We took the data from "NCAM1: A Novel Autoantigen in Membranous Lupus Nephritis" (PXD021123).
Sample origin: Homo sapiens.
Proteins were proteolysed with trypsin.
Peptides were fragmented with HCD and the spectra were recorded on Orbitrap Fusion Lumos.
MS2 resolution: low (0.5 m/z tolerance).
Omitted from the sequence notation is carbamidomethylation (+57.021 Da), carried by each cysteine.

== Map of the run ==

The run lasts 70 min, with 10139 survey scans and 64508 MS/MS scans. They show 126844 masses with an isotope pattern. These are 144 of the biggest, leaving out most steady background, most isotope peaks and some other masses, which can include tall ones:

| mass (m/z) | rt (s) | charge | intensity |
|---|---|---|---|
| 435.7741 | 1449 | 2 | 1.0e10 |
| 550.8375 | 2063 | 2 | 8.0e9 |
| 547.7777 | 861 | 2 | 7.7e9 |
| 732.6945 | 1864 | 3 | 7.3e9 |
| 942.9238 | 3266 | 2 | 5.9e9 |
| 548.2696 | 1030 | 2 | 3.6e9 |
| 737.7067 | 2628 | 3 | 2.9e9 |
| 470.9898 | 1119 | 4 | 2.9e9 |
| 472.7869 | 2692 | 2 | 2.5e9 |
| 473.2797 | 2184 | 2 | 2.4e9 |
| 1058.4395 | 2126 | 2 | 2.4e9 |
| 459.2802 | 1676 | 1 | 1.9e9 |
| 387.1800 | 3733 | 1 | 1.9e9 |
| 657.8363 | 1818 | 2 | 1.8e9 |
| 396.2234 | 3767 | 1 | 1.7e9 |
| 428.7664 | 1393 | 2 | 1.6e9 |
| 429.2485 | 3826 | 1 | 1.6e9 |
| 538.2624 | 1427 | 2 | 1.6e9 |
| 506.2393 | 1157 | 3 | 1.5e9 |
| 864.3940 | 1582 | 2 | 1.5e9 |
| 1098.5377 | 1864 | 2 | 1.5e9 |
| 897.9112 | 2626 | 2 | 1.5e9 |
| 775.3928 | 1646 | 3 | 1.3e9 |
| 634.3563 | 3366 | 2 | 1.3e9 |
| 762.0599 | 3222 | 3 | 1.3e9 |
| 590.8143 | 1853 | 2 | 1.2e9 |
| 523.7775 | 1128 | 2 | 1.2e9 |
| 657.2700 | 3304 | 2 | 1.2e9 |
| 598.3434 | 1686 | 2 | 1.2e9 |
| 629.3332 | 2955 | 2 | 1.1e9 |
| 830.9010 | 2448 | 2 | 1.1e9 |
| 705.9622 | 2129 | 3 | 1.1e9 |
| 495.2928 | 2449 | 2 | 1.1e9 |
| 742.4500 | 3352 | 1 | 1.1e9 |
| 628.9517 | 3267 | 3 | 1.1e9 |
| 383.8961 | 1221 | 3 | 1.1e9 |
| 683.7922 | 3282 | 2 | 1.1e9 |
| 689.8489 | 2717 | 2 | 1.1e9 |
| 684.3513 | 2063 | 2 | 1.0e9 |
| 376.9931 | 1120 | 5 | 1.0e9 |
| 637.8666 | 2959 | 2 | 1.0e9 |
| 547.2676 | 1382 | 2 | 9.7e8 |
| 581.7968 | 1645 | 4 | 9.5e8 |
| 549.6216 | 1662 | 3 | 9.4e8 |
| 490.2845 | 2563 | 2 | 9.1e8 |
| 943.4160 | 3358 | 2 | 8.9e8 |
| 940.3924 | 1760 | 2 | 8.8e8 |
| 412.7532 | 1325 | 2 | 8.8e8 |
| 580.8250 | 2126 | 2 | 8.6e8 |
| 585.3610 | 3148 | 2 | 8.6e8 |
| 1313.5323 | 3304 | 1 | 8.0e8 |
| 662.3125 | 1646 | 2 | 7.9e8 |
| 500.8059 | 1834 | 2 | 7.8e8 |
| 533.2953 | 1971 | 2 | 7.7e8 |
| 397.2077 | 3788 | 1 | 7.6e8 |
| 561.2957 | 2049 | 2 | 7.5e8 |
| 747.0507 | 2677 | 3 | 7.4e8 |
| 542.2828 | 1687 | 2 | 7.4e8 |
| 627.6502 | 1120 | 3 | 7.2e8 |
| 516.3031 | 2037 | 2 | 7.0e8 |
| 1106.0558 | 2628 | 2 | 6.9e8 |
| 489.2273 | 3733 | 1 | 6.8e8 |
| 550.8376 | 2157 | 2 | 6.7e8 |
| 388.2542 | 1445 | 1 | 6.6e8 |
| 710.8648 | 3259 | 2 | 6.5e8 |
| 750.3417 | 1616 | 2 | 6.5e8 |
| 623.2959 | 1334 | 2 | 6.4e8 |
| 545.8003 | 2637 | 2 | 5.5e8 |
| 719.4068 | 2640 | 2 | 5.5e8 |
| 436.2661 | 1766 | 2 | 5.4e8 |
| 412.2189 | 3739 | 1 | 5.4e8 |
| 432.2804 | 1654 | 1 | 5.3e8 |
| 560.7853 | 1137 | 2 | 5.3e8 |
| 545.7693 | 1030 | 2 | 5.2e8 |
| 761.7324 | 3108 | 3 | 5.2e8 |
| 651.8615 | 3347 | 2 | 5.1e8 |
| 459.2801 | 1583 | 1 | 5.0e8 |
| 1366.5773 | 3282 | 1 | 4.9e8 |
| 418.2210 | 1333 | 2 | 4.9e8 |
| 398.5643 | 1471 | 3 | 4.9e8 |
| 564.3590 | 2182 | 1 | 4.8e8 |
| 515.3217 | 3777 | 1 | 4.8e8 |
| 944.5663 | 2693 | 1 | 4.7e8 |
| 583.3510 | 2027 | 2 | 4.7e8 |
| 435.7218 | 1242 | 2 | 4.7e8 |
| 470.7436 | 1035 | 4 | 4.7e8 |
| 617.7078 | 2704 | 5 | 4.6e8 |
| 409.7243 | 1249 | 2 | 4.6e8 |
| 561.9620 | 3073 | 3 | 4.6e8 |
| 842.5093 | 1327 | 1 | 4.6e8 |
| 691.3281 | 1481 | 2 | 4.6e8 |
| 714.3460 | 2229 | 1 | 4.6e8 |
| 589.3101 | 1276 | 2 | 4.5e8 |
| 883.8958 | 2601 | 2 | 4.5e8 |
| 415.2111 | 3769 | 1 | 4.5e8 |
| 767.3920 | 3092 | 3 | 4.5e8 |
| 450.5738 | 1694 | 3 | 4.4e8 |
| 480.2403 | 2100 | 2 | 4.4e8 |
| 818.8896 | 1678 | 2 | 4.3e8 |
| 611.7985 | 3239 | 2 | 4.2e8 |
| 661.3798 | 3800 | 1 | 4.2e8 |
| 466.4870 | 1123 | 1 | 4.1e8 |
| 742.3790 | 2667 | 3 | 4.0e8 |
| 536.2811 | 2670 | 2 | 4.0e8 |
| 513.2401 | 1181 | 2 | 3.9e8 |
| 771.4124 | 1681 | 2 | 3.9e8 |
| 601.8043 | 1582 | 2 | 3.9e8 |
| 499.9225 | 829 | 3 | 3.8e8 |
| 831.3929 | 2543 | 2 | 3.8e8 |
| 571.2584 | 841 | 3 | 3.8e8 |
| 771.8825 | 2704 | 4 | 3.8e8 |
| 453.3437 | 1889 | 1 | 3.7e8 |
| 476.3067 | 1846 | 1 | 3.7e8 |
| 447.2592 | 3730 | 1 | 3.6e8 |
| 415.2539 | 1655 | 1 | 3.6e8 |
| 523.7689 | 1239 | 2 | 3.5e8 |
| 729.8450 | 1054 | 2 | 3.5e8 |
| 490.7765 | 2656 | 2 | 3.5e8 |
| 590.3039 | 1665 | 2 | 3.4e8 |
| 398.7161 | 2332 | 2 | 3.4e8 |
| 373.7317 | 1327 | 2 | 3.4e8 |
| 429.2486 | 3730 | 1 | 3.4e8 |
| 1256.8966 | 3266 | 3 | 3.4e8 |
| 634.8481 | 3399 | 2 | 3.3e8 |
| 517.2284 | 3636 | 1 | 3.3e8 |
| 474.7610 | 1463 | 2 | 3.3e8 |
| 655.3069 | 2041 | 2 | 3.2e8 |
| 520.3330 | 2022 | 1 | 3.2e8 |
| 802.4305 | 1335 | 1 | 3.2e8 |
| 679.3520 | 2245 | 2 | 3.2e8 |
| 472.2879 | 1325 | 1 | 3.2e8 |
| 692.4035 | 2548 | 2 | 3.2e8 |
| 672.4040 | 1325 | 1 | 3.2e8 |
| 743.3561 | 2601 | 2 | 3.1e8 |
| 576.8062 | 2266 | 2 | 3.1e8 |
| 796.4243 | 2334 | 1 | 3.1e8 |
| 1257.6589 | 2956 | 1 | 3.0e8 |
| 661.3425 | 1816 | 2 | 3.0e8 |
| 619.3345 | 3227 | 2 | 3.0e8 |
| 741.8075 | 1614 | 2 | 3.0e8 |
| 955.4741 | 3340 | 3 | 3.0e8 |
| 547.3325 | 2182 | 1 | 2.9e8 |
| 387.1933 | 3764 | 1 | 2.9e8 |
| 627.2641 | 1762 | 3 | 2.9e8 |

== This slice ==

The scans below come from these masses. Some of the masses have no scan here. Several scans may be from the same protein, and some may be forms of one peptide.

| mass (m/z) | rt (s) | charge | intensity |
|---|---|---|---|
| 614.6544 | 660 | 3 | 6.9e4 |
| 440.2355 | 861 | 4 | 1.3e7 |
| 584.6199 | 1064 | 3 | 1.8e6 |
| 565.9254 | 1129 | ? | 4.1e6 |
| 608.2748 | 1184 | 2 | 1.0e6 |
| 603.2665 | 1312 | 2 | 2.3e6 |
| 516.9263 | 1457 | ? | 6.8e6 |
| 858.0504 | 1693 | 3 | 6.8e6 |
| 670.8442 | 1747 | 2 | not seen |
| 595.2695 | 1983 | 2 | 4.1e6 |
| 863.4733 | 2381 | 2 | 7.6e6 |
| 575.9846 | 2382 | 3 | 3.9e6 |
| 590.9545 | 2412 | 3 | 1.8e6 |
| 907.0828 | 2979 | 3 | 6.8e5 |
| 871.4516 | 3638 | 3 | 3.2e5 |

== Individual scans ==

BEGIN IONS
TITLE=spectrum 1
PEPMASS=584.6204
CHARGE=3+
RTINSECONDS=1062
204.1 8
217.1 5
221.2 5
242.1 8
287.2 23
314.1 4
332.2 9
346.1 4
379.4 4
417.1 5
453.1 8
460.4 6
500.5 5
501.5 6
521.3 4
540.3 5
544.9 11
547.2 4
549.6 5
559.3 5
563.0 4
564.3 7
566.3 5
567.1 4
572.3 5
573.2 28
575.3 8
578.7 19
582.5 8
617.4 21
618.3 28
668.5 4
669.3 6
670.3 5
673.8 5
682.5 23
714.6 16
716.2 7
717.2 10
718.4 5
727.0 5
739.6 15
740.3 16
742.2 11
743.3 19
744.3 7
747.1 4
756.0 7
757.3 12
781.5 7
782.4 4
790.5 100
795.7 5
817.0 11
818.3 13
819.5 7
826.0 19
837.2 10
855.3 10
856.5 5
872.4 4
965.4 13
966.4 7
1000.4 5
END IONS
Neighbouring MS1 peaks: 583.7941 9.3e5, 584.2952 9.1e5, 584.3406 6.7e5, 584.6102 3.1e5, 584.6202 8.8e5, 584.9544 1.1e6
Interpreted peaks: no assignments
Possible sequences: no confident match

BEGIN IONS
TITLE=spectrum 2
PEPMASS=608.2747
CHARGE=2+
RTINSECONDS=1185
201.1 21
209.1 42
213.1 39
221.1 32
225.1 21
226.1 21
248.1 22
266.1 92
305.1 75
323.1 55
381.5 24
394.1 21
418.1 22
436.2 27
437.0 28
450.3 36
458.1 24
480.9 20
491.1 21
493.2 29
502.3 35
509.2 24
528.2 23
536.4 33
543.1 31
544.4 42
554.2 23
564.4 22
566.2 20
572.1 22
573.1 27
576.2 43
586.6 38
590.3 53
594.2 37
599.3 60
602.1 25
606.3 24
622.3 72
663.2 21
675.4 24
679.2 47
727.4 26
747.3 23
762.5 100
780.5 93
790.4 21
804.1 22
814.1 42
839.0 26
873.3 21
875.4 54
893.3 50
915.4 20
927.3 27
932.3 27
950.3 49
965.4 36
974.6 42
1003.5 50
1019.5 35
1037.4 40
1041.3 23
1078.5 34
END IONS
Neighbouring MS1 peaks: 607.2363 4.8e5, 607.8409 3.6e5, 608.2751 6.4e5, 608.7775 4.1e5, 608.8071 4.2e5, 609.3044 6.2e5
Interpreted peaks:
y3+	323.1
y4+	436.2
y6+	594.2
y9+	950.3
b2+	209.1
b4+	394.1
b5+	509.2
b6+	622.3
b7+	679.2
b9+	893.3
b11+	1037.4
y4-H2O+	418.1
b3-H2O+	248.1
b5-H2O+	491.1
b9-H2O+	875.4
b11-H2O+	1019.5
b3+ or y2+	266.1
precursor-H2O++	599.3
Possible sequences:
- AHGQDLGTLGSC 0.99

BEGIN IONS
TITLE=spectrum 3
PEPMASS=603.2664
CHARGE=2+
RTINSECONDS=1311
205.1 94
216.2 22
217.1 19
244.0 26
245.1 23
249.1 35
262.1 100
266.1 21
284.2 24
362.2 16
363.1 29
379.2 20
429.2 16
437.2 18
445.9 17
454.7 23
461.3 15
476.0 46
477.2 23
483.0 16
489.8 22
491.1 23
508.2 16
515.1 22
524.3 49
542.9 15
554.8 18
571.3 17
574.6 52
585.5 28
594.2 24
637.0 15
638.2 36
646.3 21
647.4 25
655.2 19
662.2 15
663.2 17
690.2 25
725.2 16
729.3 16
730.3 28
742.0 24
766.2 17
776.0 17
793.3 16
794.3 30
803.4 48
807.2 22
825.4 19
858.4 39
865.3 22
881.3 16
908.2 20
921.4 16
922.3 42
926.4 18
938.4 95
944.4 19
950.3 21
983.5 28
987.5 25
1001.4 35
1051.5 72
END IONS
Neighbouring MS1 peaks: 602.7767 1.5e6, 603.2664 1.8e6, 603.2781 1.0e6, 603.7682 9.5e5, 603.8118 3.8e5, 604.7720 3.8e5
Interpreted peaks:
y1+	205.1
y2+	262.1
y3+	363.1
b2+	266.1
b3+	379.2
b4+	508.2
b5+	655.2
b8+	944.4
b9+	1001.4
y2-H2O+	244.0
b2-NH3+	249.1
b3-NH3+	362.2
b4-NH3+	491.1
b5-NH3+	638.2
b6-NH3+	725.2
b7-H2O+	825.4
b8-H2O+	926.4
b9-H2O+	983.5
precursor-H2O++	594.2
Possible sequences:
- QHIEM(ox)STTGW 0.99

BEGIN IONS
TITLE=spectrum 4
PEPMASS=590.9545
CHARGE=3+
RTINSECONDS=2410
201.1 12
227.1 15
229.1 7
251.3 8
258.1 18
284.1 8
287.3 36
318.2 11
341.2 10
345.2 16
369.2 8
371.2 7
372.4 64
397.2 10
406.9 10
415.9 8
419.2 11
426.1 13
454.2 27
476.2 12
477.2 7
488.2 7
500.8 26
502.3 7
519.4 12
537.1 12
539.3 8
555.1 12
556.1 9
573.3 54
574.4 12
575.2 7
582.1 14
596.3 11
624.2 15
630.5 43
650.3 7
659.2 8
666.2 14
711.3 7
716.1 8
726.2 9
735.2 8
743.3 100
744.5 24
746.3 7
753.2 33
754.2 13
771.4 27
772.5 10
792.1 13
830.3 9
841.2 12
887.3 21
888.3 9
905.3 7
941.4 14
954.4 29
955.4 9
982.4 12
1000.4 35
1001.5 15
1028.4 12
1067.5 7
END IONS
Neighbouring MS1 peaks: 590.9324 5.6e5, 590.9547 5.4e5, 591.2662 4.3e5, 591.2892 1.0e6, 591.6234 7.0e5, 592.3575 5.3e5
Interpreted peaks:
y3+	345.2
y4+	476.2
y5+	573.3
y5++	287.3
y6+	630.5
y7+	743.3
y7++	372.4
y8+	830.3
y8++	415.9
y9+	887.3
y10+	1000.4
y10++	500.8
y13++	659.2
y14++	716.1
b3+	284.1
b4+	341.2
b5+	454.2
b7+	624.2
b8+	771.4
b10+	941.4
b11+	1028.4
y10-H2O+	982.4
y13-H2O++	650.3
a6+	539.3
b8+ isotope	772.5
y9+ isotope	888.3
y10+ isotope	1001.5
Possible sequences:
- GP(ox)P(ox)GLP(ox)GFP(ox)GSP(ox)GPMGIR 0.70

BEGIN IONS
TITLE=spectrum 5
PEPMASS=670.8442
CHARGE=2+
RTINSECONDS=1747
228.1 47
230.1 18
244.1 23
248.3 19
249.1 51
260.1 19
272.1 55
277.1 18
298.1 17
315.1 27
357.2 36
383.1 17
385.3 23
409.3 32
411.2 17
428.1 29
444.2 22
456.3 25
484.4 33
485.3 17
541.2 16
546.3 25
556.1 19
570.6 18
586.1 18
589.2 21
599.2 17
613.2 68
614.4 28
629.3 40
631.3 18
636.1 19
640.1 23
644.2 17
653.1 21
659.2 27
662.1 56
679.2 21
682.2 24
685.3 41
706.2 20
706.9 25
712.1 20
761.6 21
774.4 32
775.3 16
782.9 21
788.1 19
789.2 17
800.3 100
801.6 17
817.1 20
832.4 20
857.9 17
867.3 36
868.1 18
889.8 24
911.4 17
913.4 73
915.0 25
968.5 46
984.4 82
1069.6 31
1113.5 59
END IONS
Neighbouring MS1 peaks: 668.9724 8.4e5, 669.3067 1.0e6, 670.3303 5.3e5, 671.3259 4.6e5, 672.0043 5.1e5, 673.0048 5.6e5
Interpreted peaks:
y3+	385.3
y6+	685.3
y7+	800.3
y8+	913.4
y9+	984.4
y10+	1113.5
b2+	228.1
b3+	357.2
b4+	428.1
b5+	541.2
b4-NH3+	411.2
precursor-H2O++	662.1
Possible sequences:
- INEAIDEGNPLR 0.98

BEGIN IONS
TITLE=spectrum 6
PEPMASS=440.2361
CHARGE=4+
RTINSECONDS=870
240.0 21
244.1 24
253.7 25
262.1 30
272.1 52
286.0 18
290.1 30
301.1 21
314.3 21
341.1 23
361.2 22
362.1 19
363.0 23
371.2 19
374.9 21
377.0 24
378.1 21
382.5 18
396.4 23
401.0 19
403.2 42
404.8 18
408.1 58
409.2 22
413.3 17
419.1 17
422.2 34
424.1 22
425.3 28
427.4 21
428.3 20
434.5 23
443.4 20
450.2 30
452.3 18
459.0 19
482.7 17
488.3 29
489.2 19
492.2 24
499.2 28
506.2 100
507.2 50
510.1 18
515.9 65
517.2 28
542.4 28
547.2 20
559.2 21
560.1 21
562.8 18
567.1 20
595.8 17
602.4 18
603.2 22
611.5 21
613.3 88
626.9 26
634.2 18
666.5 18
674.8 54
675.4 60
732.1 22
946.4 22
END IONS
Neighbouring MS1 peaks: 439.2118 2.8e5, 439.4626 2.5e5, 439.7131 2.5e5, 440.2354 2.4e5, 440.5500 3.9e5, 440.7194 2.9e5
Interpreted peaks:
y2+	272.1
y4+	506.2
y5+	634.2
y9+	946.4
y10++	542.4
y13++	674.8
b13++	562.8
y4-H2O+	488.3
Possible sequences:
- GTPGPPPAHGAALQPHPR 0.99

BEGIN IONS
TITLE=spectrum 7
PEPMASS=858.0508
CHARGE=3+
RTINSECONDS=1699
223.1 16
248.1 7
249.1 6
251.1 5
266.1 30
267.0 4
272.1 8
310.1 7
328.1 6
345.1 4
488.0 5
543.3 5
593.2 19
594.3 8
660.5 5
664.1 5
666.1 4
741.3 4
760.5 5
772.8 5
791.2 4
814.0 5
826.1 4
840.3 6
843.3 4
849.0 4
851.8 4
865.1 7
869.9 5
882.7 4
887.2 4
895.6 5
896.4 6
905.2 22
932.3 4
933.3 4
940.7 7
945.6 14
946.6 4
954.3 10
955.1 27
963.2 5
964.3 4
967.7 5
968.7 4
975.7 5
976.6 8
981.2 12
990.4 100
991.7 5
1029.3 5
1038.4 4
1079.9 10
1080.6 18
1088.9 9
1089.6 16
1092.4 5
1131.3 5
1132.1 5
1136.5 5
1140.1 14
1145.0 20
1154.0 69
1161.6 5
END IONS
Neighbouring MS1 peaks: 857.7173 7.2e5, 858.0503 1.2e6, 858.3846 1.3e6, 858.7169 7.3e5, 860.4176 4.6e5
Interpreted peaks: no assignments
Possible sequences: unknown

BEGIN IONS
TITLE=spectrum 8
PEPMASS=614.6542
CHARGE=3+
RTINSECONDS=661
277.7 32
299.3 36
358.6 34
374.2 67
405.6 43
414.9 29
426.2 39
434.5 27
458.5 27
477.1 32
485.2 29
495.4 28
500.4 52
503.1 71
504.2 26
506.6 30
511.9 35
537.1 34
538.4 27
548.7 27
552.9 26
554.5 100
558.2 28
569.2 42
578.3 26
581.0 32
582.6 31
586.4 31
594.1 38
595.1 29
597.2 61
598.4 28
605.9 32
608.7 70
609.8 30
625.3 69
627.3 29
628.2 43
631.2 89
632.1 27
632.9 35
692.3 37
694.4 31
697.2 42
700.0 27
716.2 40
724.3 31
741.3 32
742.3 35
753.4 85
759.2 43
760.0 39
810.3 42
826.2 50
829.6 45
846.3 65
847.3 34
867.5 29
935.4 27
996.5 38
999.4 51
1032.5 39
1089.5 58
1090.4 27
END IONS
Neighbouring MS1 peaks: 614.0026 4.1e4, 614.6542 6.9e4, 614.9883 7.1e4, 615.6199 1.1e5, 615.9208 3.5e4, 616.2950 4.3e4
Interpreted peaks:
y3+	374.2
y4+	503.1
y5+	631.2
y6+	759.2
y7+	846.3
y9+	1032.5
y10+	1089.5
b4+	426.2
b5+	554.5
b5++	277.7
b6+	625.3
b7+	753.4
b8+	810.3
b8++	405.6
b9+	867.5
b9++	434.5
b10+	996.5
y4-H2O+	485.2
y13-H2O++	700.0
a3+	299.3
precursor-H2O+++	608.7
y4+ isotope	504.2
y5+ isotope	632.1
y7+ isotope	847.3
y10+ isotope	1090.4
Possible sequences:
- LK(me)AVQAQGGESQQEAQR 0.85

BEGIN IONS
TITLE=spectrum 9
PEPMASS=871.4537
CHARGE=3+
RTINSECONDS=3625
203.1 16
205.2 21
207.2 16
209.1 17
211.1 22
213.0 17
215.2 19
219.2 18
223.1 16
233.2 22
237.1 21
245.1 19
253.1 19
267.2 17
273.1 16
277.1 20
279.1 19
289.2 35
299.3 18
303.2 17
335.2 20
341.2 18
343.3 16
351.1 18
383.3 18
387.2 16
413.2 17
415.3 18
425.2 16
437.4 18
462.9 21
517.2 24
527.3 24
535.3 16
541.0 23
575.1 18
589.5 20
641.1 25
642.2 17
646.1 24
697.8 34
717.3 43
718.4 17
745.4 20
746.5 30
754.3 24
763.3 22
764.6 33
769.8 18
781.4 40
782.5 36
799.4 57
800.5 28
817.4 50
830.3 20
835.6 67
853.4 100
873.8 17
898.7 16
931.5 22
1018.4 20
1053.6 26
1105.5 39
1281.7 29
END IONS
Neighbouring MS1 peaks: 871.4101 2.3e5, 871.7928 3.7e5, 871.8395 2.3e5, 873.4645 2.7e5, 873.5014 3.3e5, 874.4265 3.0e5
Interpreted peaks:
y3+	289.2
y5+	517.2
y7+	717.3
y8+	830.3
y9+	931.5
y10+	1018.4
y11+	1105.5
b9+	853.4
b10++	462.9
b11+	1053.6
b11++	527.3
b13+	1281.7
b14++	697.8
b15++	754.3
b15-H2O++	745.4
y7+ isotope	718.4
Possible sequences:
- GGLRPGSLDAEIDLLSSTLAELN(deam)GGR 0.90

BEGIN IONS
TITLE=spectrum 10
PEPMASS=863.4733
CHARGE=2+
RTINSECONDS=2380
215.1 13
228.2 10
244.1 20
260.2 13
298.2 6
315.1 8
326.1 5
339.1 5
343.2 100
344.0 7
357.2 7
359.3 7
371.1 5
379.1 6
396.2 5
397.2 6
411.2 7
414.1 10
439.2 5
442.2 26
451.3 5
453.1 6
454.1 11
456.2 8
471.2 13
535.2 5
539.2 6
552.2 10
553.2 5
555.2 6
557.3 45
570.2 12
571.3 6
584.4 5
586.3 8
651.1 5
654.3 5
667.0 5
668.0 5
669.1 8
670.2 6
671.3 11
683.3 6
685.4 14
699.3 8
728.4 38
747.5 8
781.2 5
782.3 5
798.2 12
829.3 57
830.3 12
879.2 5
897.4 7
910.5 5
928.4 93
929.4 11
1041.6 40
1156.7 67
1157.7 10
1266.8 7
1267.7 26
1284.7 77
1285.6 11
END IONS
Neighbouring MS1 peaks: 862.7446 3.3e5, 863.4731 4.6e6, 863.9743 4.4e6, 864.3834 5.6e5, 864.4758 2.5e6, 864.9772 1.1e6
Interpreted peaks:
y2+	260.2
y3+	359.3
y5+	557.3
y6+	671.3
y7+	728.4
y8+	829.3
y9+	928.4
y10+	1041.6
y11+	1156.7
y12+	1284.7
b2+	215.1
b3+	343.2
b4+	442.2
b5+	570.2
b6+	685.4
b7+	798.2
b8+	897.4
y9-H2O+	910.5
y12-NH3+	1267.7
y14-H2O++	747.5
b3-NH3+	326.1
b5-H2O+	552.2
a3+	315.1
a4+	414.1
b5+ isotope	571.3
y8+ isotope	830.3
y9+ isotope	929.4
y11+ isotope	1157.7
y12+ isotope	1285.6
Possible sequences:
- VDQVQDIVTGNPTVIK 0.99

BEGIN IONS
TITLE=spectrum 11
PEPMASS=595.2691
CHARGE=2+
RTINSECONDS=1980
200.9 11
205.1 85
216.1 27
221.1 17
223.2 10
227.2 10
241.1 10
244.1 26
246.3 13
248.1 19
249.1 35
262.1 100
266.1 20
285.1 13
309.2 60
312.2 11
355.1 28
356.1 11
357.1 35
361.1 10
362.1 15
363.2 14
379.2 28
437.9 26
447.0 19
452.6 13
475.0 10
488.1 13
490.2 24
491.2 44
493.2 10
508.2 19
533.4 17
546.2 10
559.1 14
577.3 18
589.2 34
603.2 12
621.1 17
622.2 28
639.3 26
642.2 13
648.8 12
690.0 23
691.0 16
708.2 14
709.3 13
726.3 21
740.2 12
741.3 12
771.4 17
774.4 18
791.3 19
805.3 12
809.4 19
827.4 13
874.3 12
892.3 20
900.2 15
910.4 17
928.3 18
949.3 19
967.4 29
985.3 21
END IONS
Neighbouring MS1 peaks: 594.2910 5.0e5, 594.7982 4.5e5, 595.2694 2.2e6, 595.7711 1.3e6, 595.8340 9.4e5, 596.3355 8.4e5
Compared with scan 3, this peptide measures about 15.99 Da lighter. Recurring here: that scan's b2+, b3+, b4+, y1+ and y2+. Moved by the same mass: that scan's b5+ to 639.3, b8+ to 928.3.
Interpreted peaks:
y1+	205.1
y2+	262.1
b2+	266.1
b3+	379.2
b4+	508.2
b5+	639.3
b6+	726.3
b7+	827.4
b8+	928.3
y2-H2O+	244.1
b2-H2O+	248.1
b2-NH3+	249.1
b3-H2O+	361.1
b3-NH3+	362.1
b4-H2O+	490.2
b4-NH3+	491.2
b7-H2O+	809.4
b8-H2O+	910.4
b9-H2O+	967.4
Possible sequences:
- QHIEMSTTGW 0.99

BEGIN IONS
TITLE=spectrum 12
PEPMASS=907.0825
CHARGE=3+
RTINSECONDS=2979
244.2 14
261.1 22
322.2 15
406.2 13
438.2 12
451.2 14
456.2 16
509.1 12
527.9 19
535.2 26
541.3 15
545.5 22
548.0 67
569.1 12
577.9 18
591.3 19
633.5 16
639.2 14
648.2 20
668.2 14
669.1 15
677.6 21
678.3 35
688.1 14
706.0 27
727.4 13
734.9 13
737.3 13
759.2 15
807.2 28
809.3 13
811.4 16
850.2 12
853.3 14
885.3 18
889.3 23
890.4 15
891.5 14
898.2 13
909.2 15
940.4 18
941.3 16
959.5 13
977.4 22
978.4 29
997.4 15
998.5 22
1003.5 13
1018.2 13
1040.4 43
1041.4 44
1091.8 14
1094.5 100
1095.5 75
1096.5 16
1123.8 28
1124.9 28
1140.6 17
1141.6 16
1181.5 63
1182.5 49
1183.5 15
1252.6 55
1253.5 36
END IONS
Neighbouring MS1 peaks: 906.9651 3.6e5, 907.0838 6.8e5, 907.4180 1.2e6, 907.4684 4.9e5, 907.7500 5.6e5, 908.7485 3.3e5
Interpreted peaks:
y2+	322.2
y3+	451.2
y6+	853.3
y9+	1094.5
y9++	548.0
y10+	1181.5
y10++	591.3
y11+	1252.6
y19++	998.5
b2+	261.1
b4+	509.1
b13-H2O++	633.5
b8+ or y15++	811.4
y7+ or b9+	940.4
y8+ or b10+	997.4
y9+ isotope	1095.5
y10+ isotope	1182.5
y11+ isotope	1253.5
Possible sequences:
- IM(ox)FTSAGSEGTGQALASPGSCLEEFR 0.90

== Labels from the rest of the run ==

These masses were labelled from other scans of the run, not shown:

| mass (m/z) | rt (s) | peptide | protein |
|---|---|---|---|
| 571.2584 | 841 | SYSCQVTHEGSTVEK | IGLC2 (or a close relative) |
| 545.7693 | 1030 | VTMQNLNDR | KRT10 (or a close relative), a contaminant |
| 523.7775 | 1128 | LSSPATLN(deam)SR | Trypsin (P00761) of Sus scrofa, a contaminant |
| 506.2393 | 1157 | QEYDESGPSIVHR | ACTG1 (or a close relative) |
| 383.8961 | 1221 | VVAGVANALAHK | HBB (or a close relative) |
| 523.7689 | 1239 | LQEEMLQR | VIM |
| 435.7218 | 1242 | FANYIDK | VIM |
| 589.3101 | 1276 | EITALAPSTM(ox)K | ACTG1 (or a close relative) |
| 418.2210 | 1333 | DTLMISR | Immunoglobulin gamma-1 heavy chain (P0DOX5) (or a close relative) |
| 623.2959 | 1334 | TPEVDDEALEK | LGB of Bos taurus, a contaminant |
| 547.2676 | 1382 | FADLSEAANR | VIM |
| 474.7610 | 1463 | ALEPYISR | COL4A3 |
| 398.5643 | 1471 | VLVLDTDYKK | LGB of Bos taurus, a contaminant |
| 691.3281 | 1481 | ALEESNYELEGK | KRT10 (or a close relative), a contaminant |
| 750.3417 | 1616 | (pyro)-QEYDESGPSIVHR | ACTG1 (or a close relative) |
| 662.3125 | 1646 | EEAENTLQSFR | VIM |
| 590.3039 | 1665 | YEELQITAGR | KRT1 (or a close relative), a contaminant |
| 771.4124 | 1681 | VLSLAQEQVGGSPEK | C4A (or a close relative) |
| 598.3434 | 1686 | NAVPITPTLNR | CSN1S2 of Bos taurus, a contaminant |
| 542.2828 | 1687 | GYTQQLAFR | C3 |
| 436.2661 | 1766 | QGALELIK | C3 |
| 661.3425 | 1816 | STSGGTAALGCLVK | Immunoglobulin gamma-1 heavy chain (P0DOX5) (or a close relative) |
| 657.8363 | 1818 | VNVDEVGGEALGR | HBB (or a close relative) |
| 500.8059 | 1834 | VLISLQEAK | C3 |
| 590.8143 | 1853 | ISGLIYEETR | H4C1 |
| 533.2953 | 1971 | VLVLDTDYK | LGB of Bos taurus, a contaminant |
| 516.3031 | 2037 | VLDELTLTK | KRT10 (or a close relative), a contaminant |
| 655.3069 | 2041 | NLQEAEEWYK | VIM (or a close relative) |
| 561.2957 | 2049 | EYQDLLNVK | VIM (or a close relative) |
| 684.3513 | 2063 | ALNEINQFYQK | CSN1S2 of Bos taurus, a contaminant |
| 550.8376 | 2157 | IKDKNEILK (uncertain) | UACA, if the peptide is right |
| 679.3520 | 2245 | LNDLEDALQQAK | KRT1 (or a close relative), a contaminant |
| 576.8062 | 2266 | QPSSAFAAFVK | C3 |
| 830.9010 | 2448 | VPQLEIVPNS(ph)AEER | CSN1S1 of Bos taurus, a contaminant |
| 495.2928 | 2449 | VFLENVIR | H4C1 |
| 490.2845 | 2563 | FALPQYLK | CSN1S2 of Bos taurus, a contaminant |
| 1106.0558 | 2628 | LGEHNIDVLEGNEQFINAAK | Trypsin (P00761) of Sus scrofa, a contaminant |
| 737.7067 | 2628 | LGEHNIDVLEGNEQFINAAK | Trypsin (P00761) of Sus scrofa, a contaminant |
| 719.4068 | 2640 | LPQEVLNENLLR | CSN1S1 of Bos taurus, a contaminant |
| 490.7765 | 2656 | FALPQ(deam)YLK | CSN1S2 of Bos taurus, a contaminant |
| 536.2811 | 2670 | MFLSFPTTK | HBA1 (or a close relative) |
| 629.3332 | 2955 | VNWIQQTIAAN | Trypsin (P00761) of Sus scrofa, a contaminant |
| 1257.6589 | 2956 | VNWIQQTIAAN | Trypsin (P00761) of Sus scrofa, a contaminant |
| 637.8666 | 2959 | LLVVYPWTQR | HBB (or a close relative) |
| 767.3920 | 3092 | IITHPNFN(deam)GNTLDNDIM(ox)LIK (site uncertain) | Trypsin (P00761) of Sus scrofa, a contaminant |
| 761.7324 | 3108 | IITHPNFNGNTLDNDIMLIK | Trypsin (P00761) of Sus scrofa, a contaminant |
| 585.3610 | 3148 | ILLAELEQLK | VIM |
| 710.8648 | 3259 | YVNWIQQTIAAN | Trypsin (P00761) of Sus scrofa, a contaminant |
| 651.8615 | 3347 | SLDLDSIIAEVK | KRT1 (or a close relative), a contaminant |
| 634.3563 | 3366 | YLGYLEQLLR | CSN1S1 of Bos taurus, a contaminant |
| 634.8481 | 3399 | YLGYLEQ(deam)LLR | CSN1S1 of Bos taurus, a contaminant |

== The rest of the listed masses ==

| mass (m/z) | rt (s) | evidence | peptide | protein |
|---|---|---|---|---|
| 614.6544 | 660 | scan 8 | LK(me)AVQAQGGESQQEAQR | NUMA1 |
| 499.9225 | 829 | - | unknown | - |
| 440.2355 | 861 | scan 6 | GTPGPPPAHGAALQPHPR | TRIP6 |
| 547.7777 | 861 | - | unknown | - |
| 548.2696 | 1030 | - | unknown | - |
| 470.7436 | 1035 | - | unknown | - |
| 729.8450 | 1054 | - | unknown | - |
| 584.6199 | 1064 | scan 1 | unknown | - |
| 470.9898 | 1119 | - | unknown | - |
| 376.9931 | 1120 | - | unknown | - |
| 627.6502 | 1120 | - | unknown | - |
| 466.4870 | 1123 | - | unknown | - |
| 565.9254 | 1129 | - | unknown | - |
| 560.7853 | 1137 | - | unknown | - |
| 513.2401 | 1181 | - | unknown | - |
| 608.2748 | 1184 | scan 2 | AHGQDLGTLGSC | COL4A3 |
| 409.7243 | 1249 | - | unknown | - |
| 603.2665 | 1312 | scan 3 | QHIEM(ox)STTGW | DPP4 |
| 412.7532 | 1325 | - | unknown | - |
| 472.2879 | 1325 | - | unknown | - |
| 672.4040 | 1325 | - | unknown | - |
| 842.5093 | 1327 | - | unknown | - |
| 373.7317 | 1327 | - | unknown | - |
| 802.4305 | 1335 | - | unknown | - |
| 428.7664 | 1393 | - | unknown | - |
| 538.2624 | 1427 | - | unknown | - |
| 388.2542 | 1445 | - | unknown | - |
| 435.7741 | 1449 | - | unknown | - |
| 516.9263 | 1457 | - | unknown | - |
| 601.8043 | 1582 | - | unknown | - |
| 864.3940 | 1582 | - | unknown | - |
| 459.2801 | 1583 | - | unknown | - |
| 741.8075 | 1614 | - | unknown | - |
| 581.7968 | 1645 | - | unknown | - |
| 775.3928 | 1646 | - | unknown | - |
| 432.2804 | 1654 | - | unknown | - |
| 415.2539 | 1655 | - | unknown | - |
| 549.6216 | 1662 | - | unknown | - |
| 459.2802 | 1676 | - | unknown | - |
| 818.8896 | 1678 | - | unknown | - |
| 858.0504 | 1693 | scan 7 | unknown | - |
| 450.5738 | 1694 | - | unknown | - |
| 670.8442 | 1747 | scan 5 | INEAIDEGNPLR | IQGAP2 |
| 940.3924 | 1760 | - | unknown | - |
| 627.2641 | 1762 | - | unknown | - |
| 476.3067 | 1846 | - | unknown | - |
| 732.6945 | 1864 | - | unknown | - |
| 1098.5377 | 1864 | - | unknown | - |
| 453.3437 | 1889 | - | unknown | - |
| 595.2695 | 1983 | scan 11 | QHIEMSTTGW | DPP4 |
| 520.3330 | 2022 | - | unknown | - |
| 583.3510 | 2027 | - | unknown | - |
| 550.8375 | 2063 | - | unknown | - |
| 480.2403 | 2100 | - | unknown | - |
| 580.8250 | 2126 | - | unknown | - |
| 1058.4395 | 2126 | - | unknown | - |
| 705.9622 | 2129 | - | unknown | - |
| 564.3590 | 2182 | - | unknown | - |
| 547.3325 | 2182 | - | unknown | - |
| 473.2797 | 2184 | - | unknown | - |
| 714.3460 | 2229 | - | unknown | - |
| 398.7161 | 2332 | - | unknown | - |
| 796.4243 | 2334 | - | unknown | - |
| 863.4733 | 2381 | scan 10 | VDQVQDIVTGNPTVIK | IQGAP2 |
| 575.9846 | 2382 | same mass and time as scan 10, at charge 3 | VDQVQDIVTGNPTVIK | IQGAP2 |
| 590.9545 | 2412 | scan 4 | GP(ox)P(ox)GLP(ox)GFP(ox)GSP(ox)GPMGIR (uncertain) | COL4A3, if the peptide is right |
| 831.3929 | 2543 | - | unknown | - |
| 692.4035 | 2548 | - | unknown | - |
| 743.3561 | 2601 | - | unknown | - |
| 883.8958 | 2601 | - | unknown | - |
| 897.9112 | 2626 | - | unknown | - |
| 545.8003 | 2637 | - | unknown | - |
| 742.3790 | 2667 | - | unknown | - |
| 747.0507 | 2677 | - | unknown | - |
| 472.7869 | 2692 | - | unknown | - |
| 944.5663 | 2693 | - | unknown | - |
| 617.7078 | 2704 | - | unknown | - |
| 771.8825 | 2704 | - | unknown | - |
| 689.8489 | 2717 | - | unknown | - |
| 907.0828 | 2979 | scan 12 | IM(ox)FTSAGSEGTGQALASPGSCLEEFR | COL4A3 |
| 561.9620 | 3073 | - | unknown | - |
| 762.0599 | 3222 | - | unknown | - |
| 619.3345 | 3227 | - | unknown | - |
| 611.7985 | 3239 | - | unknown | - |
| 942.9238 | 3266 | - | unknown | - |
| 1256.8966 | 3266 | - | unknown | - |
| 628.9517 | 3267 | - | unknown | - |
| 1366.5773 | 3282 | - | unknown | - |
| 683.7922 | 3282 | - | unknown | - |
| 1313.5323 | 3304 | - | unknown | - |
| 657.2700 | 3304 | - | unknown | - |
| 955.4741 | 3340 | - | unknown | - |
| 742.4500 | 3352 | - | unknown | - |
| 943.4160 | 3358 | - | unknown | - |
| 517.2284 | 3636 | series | likely an ethoxylated polymer, one of a series 44.026 Da apart in neutral mass | - |
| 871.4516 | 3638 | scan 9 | GGLRPGSLDAEIDLLSSTLAELN(deam)GGR | TRIP6 |
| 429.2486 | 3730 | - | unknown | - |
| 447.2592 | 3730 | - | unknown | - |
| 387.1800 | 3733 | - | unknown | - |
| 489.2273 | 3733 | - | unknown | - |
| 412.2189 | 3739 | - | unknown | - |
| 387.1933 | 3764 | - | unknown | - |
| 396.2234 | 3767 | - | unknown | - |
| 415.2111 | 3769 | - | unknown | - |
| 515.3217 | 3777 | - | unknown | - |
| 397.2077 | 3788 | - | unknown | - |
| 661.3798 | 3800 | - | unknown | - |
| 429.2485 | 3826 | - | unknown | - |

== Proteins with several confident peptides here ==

- Scans 2 and 12: 2 peptides of Collagen alpha-3(IV) chain (COL4A3, Q01955). These scans cover residues 1482-1493 and 1584-1609 of its 1670 residues. Scan 4 may belong here too.
- Scans 5 and 10: 2 peptides of Ras GTPase-activating-like protein IQGAP2 (IQGAP2, Q13576). These scans cover residues 460-471 and 951-966 of its 1575 residues.
- Scans 6 and 9: 2 peptides of Thyroid receptor-interacting protein 6 (TRIP6, Q15654). These scans cover residues 26-43 and 86-111 of its 476 residues.